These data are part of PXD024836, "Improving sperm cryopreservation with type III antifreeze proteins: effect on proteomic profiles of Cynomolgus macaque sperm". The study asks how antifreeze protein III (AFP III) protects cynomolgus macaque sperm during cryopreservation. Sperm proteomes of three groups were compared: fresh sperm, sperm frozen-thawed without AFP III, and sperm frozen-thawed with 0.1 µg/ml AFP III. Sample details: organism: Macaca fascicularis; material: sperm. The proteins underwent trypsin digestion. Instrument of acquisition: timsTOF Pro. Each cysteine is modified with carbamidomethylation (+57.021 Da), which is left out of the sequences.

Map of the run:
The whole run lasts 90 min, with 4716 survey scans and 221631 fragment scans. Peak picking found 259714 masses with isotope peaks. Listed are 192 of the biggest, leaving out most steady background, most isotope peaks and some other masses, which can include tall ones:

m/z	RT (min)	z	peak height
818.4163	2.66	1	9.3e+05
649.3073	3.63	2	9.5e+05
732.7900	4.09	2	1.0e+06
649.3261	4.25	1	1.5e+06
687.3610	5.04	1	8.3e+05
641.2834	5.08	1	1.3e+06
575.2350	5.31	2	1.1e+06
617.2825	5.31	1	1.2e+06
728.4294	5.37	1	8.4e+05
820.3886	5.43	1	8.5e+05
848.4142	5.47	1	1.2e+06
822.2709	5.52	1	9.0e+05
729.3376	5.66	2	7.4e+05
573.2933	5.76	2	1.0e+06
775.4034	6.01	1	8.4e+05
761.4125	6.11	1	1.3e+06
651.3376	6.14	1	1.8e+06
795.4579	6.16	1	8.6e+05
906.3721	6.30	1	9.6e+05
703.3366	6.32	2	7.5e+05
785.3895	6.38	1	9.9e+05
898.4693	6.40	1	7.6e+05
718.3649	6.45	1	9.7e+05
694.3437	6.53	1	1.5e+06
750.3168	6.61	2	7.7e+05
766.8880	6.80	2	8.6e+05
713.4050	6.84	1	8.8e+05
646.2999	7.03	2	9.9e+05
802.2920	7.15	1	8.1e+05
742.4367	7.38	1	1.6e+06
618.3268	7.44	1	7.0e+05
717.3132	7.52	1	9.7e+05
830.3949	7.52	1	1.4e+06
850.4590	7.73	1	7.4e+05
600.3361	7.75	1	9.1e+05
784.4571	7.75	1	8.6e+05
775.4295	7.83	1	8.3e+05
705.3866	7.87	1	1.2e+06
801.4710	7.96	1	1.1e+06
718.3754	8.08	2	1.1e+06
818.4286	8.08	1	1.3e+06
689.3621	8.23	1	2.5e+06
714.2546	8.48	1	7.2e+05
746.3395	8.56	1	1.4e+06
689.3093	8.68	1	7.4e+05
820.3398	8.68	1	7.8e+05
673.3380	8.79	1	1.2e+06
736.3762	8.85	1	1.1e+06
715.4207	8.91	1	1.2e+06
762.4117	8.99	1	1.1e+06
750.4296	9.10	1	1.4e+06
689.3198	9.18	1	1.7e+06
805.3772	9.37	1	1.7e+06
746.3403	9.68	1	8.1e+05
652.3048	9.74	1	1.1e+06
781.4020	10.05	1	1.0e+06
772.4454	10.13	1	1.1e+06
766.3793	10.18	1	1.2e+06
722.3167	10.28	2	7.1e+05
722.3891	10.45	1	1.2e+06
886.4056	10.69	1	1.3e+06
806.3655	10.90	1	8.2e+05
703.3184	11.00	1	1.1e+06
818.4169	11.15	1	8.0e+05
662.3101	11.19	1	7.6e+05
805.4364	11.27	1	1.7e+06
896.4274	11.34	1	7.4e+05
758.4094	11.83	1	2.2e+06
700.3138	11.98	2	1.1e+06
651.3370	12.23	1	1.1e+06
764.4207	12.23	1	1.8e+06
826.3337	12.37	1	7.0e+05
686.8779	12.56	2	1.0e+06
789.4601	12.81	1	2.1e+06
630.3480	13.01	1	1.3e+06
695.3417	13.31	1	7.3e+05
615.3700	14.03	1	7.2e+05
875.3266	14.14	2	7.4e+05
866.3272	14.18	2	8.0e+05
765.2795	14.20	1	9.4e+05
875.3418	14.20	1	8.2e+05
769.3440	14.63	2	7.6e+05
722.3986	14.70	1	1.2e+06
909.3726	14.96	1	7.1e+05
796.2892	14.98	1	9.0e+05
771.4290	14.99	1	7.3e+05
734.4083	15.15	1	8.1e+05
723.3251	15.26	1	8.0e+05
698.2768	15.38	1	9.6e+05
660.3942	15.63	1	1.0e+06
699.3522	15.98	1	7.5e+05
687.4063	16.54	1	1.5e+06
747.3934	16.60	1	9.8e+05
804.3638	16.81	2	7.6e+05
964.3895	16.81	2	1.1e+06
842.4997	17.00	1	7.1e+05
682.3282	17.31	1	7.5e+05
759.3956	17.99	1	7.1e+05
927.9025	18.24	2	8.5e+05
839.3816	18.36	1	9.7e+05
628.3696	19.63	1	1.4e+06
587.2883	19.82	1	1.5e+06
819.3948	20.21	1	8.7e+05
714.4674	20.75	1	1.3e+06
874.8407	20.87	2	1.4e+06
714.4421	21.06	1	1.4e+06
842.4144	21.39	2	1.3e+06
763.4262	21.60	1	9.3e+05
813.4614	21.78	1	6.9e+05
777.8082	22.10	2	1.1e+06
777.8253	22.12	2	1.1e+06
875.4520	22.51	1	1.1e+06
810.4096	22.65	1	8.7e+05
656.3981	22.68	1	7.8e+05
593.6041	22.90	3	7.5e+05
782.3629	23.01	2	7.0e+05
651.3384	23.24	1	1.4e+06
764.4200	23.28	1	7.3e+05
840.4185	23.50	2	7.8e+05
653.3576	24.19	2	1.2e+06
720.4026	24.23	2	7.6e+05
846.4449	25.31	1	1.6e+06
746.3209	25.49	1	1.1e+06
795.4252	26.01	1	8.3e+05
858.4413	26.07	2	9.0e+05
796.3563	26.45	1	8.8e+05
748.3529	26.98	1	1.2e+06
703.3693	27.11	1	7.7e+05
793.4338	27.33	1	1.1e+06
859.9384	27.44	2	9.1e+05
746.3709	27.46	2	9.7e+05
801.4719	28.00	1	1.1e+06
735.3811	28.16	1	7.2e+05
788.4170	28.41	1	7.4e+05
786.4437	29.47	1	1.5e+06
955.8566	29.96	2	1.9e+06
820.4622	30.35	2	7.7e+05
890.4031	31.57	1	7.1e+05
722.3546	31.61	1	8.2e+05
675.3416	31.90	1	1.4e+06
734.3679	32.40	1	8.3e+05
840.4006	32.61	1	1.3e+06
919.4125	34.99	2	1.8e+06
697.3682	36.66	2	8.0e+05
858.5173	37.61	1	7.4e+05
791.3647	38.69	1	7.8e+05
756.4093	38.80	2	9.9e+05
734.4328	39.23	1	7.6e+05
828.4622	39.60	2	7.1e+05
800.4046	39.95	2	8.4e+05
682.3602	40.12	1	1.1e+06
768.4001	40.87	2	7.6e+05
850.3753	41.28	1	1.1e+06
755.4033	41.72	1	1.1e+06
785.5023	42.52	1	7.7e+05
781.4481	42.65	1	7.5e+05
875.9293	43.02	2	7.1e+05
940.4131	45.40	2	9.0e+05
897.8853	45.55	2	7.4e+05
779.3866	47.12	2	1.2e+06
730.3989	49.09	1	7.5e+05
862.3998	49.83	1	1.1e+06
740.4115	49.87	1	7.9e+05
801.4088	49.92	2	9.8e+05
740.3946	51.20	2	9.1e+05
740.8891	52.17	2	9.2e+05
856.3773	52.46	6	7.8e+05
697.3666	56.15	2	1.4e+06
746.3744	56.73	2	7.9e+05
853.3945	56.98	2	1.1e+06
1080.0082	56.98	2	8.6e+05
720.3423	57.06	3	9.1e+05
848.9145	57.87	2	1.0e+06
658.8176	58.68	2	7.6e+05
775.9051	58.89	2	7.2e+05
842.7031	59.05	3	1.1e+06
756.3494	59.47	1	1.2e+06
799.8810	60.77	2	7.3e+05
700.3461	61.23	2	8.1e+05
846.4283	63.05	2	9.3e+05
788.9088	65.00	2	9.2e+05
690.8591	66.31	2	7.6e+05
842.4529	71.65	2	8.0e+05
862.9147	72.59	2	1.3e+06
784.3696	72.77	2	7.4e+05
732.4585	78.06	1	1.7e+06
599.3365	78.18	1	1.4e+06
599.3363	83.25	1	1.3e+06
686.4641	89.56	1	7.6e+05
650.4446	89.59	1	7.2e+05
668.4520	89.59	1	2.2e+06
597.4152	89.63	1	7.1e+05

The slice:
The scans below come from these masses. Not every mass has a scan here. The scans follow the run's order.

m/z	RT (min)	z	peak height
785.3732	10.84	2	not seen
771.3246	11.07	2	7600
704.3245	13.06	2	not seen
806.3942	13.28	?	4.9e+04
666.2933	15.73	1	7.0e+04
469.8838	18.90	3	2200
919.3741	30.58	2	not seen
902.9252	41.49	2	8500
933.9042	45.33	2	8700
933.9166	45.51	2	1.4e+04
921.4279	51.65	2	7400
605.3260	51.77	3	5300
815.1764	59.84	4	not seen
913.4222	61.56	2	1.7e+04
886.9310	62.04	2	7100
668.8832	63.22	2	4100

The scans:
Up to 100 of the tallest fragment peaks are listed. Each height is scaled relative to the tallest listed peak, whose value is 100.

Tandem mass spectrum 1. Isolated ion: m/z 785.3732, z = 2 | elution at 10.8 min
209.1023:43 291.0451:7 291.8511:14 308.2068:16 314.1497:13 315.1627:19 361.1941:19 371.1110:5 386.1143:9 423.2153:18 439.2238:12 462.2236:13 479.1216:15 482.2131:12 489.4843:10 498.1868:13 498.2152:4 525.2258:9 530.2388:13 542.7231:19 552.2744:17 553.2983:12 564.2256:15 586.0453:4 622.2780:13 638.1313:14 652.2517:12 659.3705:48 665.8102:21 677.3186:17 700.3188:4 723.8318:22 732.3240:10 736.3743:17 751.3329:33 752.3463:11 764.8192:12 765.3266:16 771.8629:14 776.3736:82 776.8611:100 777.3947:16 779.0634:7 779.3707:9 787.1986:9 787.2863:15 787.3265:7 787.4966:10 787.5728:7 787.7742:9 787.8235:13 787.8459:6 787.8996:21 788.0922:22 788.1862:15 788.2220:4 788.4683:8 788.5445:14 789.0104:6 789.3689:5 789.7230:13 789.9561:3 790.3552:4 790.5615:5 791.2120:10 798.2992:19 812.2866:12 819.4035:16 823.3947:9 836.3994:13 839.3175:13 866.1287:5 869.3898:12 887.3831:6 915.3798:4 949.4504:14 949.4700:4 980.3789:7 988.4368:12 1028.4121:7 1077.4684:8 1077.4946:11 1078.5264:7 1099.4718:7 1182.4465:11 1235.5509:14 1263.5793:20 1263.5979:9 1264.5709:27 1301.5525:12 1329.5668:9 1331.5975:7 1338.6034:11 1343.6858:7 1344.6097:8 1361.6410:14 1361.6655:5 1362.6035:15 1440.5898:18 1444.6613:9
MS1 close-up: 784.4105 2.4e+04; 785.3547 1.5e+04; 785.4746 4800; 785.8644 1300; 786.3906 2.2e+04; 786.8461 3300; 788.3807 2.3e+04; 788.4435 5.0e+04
Assignments: {"p-NH3 2+": 776.8611, "p-H2O 2+": 776.3736, "b2": 209.1023, "b7": 751.3329, "y7": 819.4035, "y12": 1361.6410, "y9": 1077.4946, "b12": 1338.6034, "y12-NH3": 1344.6097, "b9-H2O": 980.3789}
ID: HAVNAEECSVLQGR
Confidence in the match: speculative
Not ruled out: none in contention

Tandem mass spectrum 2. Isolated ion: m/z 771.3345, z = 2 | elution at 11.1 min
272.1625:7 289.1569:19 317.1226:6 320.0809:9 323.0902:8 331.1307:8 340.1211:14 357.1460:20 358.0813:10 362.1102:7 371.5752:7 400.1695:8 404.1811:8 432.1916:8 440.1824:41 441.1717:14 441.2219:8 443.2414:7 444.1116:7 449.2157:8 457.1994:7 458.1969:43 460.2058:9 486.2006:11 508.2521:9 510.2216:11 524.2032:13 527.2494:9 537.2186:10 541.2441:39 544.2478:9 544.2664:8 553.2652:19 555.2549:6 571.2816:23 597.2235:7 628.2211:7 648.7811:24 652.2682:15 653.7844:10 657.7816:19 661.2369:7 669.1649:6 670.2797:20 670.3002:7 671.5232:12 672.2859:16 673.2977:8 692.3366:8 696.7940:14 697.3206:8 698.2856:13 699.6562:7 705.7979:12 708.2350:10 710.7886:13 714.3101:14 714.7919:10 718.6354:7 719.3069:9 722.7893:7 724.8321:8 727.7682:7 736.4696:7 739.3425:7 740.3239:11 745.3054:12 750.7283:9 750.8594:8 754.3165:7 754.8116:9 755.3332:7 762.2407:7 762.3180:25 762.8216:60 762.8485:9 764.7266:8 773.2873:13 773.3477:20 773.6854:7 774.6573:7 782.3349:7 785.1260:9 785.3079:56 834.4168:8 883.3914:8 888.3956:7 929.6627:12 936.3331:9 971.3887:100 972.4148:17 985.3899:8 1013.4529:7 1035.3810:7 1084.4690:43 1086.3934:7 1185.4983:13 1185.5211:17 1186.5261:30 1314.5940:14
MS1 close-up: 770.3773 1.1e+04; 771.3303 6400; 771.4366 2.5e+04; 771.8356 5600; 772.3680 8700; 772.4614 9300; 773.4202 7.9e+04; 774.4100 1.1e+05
Assignments: {"y7": 971.3887, "p-NH3 2+": 762.8216, "y6": 785.3079, "b4": 458.1969, "y8": 1084.4690, "b4-H2O": 440.1824, "y4": 541.2441, "p-H2O 2+": 762.3180, "y10-NH3 2+": 648.7811, "b5": 571.2816, "b3": 357.1460, "y2": 289.1569, "b5-H2O": 553.2652, "y9": 1185.5211, "y5-H2O": 652.2682, "b3-NH3": 340.1211, "b4-NH3": 441.1717, "y11 2+": 714.3101, "y11-NH3 2+": 705.7979, "y7 2+": 486.2006, "b6-NH3": 740.3239, "y3": 404.1811, "y5": 670.3002, "b6-H2O": 739.3425}
ID: NNQTIWDEHDNR
Confidence in the match: firm
Not ruled out: none in contention

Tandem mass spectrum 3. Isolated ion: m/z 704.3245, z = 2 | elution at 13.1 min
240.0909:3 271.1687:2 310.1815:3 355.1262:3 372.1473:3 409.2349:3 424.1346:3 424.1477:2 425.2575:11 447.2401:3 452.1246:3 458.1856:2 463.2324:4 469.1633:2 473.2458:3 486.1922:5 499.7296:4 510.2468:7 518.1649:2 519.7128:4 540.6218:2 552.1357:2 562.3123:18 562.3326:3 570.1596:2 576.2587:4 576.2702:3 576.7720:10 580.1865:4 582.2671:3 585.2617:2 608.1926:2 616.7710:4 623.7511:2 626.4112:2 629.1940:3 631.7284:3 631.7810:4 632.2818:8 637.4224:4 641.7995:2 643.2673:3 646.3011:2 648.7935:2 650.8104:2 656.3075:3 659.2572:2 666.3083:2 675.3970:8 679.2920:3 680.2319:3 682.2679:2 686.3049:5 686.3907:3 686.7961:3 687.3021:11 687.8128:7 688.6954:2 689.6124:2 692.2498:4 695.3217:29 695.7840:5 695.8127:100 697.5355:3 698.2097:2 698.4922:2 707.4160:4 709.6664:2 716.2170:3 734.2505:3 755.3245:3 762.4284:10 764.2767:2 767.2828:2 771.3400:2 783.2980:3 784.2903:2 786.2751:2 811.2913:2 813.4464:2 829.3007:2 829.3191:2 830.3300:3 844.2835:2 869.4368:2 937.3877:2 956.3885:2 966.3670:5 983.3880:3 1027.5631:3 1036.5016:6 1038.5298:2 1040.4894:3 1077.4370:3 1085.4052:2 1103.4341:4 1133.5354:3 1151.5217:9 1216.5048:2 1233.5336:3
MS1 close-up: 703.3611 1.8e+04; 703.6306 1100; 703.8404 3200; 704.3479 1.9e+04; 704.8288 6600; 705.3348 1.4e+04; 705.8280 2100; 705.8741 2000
Assignments: {"p-NH3 2+": 695.8127, "p-H2O 2+": 695.3217, "y4": 562.3123, "y3": 425.2575, "y6": 762.4284, "y9": 1151.5217, "y5": 675.3970, "y8-NH3 2+": 510.2468, "y8": 1036.5016, "b8-NH3": 966.3670, "b4": 486.1922, "y10-NH3 2+": 631.7810, "b9-NH3": 1103.4341, "b5-NH3": 629.1940, "b3-NH3": 355.1262, "b2-NH3": 240.0909, "b10": 1233.5336, "b6-NH3": 716.2170, "y9 2+": 576.2702, "b8": 983.3880, "b3": 372.1473, "y2-NH3": 271.1687, "b7-NH3": 829.3007, "b10-NH3": 1216.5048, "b4-NH3": 469.1633}
ID: QQDNCSLHHLR
Confidence in the match: firm
Not ruled out: none in contention

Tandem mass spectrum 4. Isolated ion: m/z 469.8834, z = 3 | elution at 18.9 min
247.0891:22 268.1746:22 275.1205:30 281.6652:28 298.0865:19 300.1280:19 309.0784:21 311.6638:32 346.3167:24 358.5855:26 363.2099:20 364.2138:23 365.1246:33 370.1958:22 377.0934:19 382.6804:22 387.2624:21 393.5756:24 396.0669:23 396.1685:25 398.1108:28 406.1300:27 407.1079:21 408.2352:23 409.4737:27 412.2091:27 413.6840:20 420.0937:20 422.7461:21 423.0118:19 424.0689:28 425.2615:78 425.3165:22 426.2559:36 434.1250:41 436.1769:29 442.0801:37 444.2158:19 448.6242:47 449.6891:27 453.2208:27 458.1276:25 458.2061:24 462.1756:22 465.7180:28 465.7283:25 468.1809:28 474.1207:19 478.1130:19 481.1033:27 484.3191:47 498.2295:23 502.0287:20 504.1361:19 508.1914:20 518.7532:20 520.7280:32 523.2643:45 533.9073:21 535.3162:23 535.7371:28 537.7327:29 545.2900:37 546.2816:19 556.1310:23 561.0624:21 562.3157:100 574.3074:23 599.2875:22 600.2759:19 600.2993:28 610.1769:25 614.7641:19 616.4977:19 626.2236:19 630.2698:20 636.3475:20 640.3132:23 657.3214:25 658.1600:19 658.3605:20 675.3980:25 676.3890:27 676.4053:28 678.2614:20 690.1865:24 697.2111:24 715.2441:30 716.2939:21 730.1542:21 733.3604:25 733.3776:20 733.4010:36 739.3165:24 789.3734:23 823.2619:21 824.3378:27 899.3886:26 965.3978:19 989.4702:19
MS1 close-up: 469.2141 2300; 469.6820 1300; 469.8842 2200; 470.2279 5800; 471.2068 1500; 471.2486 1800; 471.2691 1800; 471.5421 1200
The same neutral mass as scan 3, at another charge, but 6 min later. The peaks in common include that scan's y3, y4 and y5.
Assignments: {"y4": 562.3157, "y3": 425.2615, "y4-NH3": 545.2900, "b6-H2O": 715.2441, "b4-H2O": 468.1809, "y4 2+": 281.6652, "y7-NH3 2+": 453.2208, "y5": 675.3980, "y10 2+": 640.3132, "y3-NH3": 408.2352, "y8 2+": 518.7532, "b8-H2O": 965.3978}
ID: QQDNCSLHHLR
Confidence in the match: good
Not ruled out: none in contention

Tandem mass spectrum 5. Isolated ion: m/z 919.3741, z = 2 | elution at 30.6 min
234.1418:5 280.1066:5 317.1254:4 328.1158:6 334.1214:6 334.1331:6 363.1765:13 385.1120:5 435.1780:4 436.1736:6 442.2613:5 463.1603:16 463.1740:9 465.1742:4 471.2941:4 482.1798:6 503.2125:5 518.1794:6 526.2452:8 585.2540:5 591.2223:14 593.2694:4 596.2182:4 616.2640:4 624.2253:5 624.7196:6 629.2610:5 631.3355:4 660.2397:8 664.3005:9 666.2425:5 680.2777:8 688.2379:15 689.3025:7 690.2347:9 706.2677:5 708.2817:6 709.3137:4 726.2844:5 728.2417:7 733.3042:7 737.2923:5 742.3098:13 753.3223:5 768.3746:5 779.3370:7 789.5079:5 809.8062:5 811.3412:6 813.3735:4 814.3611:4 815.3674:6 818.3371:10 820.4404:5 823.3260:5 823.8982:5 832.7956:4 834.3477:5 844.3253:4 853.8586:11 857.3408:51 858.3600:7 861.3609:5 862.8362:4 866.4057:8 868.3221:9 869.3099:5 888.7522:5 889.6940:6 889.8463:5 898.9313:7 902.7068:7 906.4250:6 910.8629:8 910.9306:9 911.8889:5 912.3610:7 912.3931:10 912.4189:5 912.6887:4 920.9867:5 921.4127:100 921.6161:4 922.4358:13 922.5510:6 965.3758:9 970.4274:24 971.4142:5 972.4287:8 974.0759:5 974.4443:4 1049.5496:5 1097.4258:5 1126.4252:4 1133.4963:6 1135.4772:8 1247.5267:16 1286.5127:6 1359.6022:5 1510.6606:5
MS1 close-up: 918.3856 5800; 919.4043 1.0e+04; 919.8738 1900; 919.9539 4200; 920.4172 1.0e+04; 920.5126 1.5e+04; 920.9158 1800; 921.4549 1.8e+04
Assignments: {"y7": 857.3408, "y8": 970.4274, "y10": 1247.5267, "b4": 463.1603, "b6-NH3": 688.2379, "b5": 591.2223, "y6": 742.3098, "y14 2+": 853.8586, "y13 2+": 818.3371, "b7": 868.3221, "y4": 526.2452, "p-NH3 2+": 910.8629, "b3": 334.1214, "y9": 1133.4963, "y2": 234.1418}
ID: MAMEQNYIDSEYESK
Confidence in the match: firm
Not ruled out: none in contention

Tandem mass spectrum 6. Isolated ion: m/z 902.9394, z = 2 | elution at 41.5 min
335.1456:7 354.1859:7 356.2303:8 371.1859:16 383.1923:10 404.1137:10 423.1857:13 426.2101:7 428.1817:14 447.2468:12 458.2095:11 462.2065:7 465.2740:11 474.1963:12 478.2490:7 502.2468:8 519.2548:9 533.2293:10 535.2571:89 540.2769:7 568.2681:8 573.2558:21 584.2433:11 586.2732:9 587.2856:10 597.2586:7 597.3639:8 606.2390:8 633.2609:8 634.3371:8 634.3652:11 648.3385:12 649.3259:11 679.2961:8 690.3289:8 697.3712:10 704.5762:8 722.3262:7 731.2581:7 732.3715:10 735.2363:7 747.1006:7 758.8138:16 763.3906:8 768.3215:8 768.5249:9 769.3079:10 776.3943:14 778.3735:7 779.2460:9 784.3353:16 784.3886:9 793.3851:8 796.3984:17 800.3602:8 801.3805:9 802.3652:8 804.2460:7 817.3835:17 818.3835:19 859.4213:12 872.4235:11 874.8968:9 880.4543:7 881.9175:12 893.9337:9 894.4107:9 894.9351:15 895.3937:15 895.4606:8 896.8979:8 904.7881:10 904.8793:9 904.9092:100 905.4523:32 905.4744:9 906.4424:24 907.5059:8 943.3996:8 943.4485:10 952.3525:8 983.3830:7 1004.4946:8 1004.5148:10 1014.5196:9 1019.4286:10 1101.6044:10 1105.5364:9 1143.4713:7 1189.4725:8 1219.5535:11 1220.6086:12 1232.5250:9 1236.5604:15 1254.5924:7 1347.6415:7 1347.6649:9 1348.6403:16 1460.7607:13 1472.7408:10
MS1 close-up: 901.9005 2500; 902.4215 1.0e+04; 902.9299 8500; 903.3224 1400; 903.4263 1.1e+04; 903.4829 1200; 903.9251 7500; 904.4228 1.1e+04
Assignments: {"y4": 535.2571, "y7": 905.4523, "int. QEL": 371.1859, "b7-NH3": 784.3353, "y6": 776.3943, "y12": 1460.7607, "y5": 648.3385, "y14 2+": 859.4213, "y8": 1004.5148, "y11": 1347.6649, "p-NH3 2+": 894.4107, "b7": 801.3805, "b5": 586.2732, "p-H2O 2+": 893.9337, "y9": 1105.5364, "b5-H2O": 568.2681, "y2": 335.1456}
ID: SQELQNTVEQISLCR
Confidence in the match: firm
Not ruled out: none in contention

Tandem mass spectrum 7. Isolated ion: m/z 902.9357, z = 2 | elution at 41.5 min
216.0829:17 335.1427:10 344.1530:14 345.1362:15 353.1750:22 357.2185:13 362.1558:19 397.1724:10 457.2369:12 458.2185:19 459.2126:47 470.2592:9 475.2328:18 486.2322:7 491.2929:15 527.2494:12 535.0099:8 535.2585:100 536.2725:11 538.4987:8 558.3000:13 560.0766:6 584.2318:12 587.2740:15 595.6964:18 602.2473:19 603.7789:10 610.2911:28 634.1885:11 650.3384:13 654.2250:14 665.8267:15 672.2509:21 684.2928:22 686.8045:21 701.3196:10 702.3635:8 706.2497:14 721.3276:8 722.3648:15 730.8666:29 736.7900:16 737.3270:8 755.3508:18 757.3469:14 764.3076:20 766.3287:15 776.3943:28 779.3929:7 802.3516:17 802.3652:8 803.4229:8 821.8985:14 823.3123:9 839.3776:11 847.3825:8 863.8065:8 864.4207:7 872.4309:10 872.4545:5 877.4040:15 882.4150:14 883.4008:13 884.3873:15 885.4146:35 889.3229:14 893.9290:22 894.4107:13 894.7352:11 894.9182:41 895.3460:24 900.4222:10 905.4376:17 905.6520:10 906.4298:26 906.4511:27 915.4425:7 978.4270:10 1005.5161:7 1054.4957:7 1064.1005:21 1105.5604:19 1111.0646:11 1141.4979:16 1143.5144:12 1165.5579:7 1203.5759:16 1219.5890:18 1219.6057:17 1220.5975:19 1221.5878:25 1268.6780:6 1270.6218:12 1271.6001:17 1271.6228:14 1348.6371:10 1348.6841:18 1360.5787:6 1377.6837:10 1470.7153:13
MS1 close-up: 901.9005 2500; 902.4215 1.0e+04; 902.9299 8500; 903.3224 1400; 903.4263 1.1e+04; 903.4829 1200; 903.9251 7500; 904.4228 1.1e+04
The same precursor as scan 6 and at about the same time. Recurring here: scan 6's y2, y4, y6, y7 and y9.
Assignments: {"y4": 535.2585, "y12 2+": 730.8666, "y6": 776.3943, "y10 2+": 610.2911, "p-H2O 2+": 893.9290, "y9": 1105.5604, "b4": 458.2185, "y7": 905.4376, "y10": 1219.6057, "b3": 345.1362, "y12-NH3 2+": 722.3648, "y11-NH3 2+": 665.8267, "int. QNT": 344.1530, "b8-H2O": 882.4150, "b11 isotope": 1271.6228, "p-NH3 2+": 894.4107, "b13": 1470.7153, "b8-NH3": 883.4008, "int. LQNT": 457.2369, "b11": 1270.6218, "b8": 900.4222, "a8": 872.4309, "y2": 335.1427}
ID: SQELQNTVEQISLCR
Confidence in the match: firm
Not ruled out: none in contention

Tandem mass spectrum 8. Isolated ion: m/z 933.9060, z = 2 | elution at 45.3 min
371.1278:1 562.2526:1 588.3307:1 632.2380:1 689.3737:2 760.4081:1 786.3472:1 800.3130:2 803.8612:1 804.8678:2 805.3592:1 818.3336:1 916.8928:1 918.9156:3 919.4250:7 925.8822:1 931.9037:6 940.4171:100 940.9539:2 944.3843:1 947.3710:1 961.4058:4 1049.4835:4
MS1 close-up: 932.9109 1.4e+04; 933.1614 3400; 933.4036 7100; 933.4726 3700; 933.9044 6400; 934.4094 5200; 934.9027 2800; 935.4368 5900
Assignments: {"y9": 1049.4835, "y6": 689.3737, "b7-H2O": 800.3130, "b7": 818.3336, "y5": 588.3307, "b3-H2O": 371.1278, "b8": 947.3710, "b5": 632.2380, "y7": 760.4081, "y14 2+": 803.8612}
ID: EMQQDSVECATQALEK
Confidence in the match: good
Not ruled out: none in contention

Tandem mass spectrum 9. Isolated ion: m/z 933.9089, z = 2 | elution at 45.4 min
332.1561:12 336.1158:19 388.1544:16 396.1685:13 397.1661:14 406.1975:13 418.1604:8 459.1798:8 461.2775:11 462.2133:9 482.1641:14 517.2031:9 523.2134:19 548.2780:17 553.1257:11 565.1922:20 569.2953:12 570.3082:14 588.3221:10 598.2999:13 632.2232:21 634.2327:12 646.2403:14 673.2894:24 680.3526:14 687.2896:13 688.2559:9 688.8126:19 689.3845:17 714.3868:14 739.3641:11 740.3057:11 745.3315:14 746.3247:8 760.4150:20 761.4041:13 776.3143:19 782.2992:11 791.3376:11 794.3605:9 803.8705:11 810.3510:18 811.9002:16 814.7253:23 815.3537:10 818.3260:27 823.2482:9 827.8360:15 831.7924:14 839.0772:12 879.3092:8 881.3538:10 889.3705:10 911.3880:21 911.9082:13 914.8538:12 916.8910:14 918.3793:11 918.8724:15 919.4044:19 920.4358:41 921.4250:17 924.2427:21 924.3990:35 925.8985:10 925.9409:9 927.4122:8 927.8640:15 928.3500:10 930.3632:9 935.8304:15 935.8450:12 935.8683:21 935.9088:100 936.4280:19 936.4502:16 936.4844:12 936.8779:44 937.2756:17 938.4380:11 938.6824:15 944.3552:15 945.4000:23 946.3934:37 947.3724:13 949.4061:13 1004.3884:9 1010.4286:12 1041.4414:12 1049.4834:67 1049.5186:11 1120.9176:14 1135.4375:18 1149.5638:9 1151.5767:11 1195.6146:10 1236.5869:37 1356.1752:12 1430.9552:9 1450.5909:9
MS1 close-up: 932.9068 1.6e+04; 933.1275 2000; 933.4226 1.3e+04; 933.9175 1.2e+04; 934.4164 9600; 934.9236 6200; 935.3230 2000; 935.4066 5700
Same precursor as scan 8 and at about the same time. The peaks in common include that scan's b5, b7, b8, y5, y6, y7, y9 and y14 2+.
Assignments: {"y9": 1049.4834, "y8": 920.4358, "b7": 818.3260, "b5": 632.2232, "y7": 760.4150, "y6": 689.3845, "b8": 947.3724, "y14 2+": 803.8705, "y5": 588.3221, "b4": 517.2031}
ID: EMQQDSVECATQALEK
Confidence in the match: fair
Not ruled out: none in contention

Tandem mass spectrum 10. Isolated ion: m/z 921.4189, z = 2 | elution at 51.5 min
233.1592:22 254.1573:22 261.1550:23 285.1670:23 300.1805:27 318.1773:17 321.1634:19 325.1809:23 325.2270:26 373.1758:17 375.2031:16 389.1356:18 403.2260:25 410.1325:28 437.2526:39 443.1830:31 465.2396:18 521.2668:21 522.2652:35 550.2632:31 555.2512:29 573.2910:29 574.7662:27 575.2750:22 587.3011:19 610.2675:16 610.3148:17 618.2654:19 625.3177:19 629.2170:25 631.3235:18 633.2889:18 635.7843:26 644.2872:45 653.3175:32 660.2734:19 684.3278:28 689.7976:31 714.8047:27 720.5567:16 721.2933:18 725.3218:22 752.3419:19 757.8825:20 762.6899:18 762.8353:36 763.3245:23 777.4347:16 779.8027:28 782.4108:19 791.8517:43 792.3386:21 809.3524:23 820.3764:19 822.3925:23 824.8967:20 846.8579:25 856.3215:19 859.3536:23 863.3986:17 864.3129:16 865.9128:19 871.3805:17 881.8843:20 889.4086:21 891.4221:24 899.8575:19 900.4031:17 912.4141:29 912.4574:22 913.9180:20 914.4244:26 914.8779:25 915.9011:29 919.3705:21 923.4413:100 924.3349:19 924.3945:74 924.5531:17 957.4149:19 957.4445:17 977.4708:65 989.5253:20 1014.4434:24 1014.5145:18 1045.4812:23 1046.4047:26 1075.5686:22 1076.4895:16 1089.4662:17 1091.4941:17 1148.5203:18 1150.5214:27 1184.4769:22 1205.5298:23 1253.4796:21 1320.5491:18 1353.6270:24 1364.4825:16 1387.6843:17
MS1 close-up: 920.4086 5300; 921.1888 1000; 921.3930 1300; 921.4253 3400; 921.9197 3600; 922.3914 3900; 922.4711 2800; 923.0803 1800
Assignments: {"y8": 977.4708, "a4": 437.2526, "y15 2+": 762.8353, "b5": 522.2652, "y4": 550.2632, "p-H2O 2+": 912.4141, "y11 2+": 574.7662, "y3": 403.2260, "b2": 261.1550, "b12-H2O": 1045.4812, "y12": 1205.5298, "a2": 233.1592, "y5-H2O": 633.2889, "b4": 465.2396, "y13": 1320.5491, "y11": 1148.5203, "b3": 318.1773, "y10": 1091.4941, "y7-NH3": 863.3986}
ID: LFGFGDGGGGPTQTM(ox)LDR
Confidence in the match: fair
Not ruled out: none in contention

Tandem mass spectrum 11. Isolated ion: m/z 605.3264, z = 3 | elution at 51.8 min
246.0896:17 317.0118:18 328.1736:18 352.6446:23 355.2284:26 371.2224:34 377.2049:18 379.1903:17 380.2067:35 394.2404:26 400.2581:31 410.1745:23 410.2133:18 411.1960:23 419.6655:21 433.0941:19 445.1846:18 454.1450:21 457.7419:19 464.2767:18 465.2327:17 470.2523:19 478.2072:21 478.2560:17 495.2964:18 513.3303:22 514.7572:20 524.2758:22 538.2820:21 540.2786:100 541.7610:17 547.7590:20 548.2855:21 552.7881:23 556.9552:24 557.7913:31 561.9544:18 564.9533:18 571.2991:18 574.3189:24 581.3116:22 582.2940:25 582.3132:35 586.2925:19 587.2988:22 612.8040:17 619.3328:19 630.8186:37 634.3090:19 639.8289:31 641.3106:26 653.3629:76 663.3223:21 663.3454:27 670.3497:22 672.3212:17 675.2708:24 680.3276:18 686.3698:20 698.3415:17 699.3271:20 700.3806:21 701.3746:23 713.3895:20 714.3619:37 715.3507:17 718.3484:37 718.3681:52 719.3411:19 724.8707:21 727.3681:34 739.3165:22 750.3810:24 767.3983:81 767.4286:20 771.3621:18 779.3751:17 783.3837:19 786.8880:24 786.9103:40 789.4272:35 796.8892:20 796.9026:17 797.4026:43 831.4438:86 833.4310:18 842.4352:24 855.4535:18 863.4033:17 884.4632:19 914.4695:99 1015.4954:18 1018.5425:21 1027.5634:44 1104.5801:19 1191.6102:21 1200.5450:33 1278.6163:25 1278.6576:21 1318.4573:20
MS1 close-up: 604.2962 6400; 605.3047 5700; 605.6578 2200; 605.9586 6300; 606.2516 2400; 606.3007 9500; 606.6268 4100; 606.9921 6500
Assignments: {"y4": 540.2786, "y7": 914.4695, "y5": 653.3629, "y8": 1027.5634, "y13 2+": 786.9103, "b3": 371.2224, "y9 2+": 557.7913, "y14-NH3 2+": 842.4352, "y6-NH3": 750.3810, "y3-NH3": 410.1745, "b10 2+": 581.3116, "b9 2+": 524.2758, "b5": 587.2988, "b6": 700.3806, "y12-H2O 2+": 713.3895, "y6": 767.4286, "y7 2+": 457.7419}
ID: LKEESLSLFNILHDR
Confidence in the match: firm
Not ruled out: none in contention

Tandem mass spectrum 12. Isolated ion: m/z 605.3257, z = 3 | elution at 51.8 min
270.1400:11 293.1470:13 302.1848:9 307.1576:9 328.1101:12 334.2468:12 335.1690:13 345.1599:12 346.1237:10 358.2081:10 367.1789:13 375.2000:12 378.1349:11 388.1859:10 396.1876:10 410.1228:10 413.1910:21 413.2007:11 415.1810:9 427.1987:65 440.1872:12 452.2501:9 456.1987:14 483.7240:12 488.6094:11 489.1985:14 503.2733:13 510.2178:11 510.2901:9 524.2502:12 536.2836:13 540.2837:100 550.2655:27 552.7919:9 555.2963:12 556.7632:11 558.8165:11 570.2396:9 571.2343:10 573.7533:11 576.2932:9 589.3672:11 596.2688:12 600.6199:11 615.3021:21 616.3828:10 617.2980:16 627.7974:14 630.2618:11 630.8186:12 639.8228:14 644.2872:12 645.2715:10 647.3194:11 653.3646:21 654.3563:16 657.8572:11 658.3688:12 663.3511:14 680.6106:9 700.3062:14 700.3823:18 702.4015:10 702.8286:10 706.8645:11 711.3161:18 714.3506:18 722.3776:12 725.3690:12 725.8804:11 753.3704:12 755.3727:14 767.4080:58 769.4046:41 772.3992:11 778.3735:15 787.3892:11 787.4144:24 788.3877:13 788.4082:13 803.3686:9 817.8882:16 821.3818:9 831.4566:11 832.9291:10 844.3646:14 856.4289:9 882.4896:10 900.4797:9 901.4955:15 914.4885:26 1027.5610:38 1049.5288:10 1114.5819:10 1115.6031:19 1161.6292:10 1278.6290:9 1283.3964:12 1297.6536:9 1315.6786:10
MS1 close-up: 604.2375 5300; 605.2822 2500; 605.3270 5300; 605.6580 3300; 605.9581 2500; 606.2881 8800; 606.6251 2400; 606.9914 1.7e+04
The same precursor as scan 11 and at about the same time. The peaks in common include that scan's b6, y4, y5, y7 and y8.
Assignments: {"y4": 540.2837, "y3": 427.1987, "y6": 767.4080, "b7-H2O": 769.4046, "y8": 1027.5610, "y7": 914.4885, "b7": 787.4144, "y5": 653.3646, "b6": 700.3823, "y13-NH3 2+": 778.3735, "y6-H2O 2+": 375.2000, "int. EES-H2O": 328.1101, "y12 2+": 722.3776, "y11 2+": 657.8572, "b8-H2O": 882.4896, "y9": 1114.5819, "int. EES": 346.1237}
ID: LKEESLSLFNILHDR
Confidence in the match: firm
Not ruled out: none in contention

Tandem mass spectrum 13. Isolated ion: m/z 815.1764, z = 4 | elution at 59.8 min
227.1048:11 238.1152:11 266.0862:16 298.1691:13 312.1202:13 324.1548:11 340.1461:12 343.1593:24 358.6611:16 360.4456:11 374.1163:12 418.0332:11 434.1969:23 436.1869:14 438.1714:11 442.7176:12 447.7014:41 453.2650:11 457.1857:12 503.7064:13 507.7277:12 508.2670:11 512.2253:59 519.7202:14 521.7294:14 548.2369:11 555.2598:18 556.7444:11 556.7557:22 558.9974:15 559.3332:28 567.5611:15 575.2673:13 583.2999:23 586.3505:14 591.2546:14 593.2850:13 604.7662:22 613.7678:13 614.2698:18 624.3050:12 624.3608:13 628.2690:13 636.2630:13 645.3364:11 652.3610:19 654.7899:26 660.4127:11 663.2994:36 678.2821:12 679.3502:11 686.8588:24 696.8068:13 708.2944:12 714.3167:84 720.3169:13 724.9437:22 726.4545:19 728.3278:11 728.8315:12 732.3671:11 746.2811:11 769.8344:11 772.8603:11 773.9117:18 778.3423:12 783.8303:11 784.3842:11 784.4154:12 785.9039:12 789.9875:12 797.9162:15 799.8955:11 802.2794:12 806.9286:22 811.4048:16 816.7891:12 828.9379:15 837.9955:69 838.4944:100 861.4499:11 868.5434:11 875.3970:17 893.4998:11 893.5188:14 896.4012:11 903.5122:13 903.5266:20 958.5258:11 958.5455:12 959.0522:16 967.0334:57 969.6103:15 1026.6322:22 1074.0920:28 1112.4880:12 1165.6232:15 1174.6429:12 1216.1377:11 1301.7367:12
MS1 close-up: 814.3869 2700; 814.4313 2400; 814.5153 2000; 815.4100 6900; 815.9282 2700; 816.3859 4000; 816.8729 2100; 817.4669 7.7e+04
Assignments: {"y15 2+ isotope": 838.4944, "b6": 714.3167, "y15 2+": 837.9955, "b9-H2O 2+": 512.2253, "y17 2+": 967.0334, "b8-H2O 2+": 447.7014, "b12 2+": 663.2994, "y15 3+ isotope": 559.3332, "b12-NH3 2+": 654.7899, "b10 2+": 556.7557, "b11-H2O 2+": 604.7662, "y13 2+": 724.9437, "b11 2+ isotope": 614.2698, "y15 3+": 558.9974, "y16-H2O 2+": 893.5188, "b11 2+": 613.7678, "b10": 1112.4880, "y17-NH3 2+": 958.5258, "b10-NH3 2+": 548.2369, "int. PEPAL": 508.2670, "b3-NH3": 324.1548, "b14-NH3 2+": 783.8303}
ID: KPDCVNPTEANVEEPEPALLIKPEDIVLK
Confidence in the match: tentative
Not ruled out: none in contention

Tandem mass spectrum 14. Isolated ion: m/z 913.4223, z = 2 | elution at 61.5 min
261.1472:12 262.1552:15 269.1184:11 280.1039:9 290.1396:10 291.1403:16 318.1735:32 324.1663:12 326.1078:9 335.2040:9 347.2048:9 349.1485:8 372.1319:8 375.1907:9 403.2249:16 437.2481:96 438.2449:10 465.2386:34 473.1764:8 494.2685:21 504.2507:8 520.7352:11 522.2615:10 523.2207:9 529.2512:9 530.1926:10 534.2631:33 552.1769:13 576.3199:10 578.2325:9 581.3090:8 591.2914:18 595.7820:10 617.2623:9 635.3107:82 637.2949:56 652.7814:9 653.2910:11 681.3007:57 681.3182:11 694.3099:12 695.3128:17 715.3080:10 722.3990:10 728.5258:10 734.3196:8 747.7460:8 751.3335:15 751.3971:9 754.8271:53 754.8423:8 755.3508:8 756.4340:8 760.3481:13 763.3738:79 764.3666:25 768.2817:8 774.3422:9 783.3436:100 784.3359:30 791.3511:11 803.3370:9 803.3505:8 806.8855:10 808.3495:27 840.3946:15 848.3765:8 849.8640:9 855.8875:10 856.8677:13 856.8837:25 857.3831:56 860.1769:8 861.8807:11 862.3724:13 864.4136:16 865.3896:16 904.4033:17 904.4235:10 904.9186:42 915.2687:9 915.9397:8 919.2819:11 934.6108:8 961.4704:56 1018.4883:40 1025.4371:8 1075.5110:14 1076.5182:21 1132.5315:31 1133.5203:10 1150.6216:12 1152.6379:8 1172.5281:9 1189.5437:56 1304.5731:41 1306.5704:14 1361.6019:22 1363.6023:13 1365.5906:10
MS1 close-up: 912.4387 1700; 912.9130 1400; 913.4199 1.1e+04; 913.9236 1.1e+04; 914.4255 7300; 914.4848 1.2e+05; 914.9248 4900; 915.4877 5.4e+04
Assignments: {"y16 2+": 783.3436, "a4": 437.2481, "y5": 635.3107, "y6": 763.3738, "y14 2+": 681.3007, "y12": 1189.5437, "b6": 637.2949, "y8": 961.4704, "p-NH3 2+": 904.9186, "y13": 1304.5731, "y9": 1018.4883, "b4": 465.2386, "y4": 534.2631, "b3": 318.1735, "y11": 1132.5315, "b9": 808.3495, "y17 2+": 856.8837, "y14": 1361.6019, "a5": 494.2685, "y3": 403.2249, "y7": 864.4136, "b10": 865.3896, "b8": 751.3335, "y10": 1075.5110, "b7": 694.3099, "p-H2O 2+": 904.4235, "b5": 522.2615, "y2": 290.1396, "y12-NH3": 1172.5281, "y13 2+": 652.7814, "y10-H2O 2+": 529.2512, "y16-H2O 2+": 774.3422, "y15 2+ isotope": 755.3508, "b5-H2O": 504.2507, "y15 2+": 754.8423, "y17-NH3 2+": 848.3765}
ID: LFGFGDGGGGPTQTMLDR
Confidence in the match: firm
Not ruled out: none in contention

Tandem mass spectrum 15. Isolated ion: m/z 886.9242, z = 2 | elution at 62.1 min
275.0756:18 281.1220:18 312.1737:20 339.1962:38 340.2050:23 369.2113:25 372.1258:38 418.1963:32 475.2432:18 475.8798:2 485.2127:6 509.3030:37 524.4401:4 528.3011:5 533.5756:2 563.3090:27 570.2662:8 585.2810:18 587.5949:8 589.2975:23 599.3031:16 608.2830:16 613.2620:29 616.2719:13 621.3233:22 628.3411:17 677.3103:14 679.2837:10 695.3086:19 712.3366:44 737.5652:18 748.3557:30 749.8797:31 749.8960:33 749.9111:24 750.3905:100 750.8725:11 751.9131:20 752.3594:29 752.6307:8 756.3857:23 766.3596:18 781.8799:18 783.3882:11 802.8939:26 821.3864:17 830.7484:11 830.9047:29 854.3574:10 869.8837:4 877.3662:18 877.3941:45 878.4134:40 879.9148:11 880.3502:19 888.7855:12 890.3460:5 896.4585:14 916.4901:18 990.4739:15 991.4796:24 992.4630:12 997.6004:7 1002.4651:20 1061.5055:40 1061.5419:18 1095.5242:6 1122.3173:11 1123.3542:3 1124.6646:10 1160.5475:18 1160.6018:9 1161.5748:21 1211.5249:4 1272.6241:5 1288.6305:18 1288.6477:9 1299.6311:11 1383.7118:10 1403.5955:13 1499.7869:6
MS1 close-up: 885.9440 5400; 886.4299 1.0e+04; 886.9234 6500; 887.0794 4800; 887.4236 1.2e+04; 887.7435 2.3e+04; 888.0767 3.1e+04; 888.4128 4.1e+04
Assignments: {"y6": 877.3941, "b6": 712.3366, "p-NH3 2+": 878.4134, "y8": 1061.5055, "b3": 372.1258, "int. PLQVA": 509.3030, "y12 2+": 749.8960, "y5": 748.3557, "b5": 613.2620, "y2": 312.1737, "b6-NH3": 695.3086, "b2": 275.0756, "y3": 475.2432, "a5": 585.2810, "b7-NH3": 766.3596, "y13-NH3 2+": 821.3864, "y7": 990.4739, "b8": 896.4585, "b7": 783.3882, "y11-H2O": 1383.7118, "y9": 1160.6018, "y10": 1288.6477, "b4": 485.2127}
ID: NCPLQVALECLYHR
Confidence in the match: firm
Not ruled out: none in contention

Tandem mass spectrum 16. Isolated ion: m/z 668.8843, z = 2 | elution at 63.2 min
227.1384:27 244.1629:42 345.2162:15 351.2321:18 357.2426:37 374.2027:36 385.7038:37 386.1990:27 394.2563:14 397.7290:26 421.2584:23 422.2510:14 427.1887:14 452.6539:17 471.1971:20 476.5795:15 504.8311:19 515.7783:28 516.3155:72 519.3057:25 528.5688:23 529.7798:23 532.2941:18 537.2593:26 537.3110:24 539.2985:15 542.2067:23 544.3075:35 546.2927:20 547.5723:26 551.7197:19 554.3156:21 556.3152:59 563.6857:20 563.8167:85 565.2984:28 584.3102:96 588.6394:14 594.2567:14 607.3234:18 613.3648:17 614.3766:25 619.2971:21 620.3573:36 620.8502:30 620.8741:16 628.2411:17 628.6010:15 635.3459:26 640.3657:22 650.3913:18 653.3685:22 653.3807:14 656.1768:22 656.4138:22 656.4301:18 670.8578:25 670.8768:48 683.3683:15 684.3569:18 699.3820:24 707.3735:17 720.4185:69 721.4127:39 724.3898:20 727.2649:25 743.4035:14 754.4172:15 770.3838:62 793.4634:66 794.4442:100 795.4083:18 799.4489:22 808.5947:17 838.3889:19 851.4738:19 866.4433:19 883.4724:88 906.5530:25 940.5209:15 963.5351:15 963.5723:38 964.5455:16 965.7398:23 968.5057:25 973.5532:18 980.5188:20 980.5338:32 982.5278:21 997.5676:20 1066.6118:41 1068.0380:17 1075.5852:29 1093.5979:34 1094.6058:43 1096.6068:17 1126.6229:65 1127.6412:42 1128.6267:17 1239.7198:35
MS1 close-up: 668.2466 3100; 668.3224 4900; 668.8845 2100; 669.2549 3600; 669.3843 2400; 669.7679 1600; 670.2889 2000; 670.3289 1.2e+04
Assignments: {"b7": 794.4442, "y9 2+": 563.8167, "a5": 516.3155, "y6": 793.4634, "y9": 1126.6229, "b9 isotope": 1094.6058, "y2": 244.1629, "y8": 963.5723, "y3": 357.2426, "y10 2+": 620.3573, "b3": 374.2027, "y10": 1239.7198, "b5": 544.3075, "b9": 1093.5979, "b8": 980.5338, "b9-H2O": 1075.5852, "y2-NH3": 227.1384, "b7 2+": 397.7290, "y7": 906.5530, "y5": 656.4138}
ID: PLYGLHLWLPK
Confidence in the match: firm
Not ruled out: none in contention

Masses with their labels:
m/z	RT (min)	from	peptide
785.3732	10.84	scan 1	HAVNAEECSVLQGR (only a guess)
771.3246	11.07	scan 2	NNQTIWDEHDNR
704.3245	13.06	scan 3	QQDNCSLHHLR
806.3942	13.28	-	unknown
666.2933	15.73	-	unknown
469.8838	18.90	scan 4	QQDNCSLHHLR
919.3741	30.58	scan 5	MAMEQNYIDSEYESK
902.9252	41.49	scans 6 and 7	SQELQNTVEQISLCR
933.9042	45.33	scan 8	EMQQDSVECATQALEK
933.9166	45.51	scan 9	EMQQDSVECATQALEK (uncertain)
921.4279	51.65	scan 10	LFGFGDGGGGPTQTM(ox)LDR (uncertain)
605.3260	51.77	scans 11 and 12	LKEESLSLFNILHDR
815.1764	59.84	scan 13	KPDCVNPTEANVEEPEPALLIKPEDIVLK (uncertain)
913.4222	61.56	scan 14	LFGFGDGGGGPTQTMLDR
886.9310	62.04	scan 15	NCPLQVALECLYHR
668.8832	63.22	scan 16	PLYGLHLWLPK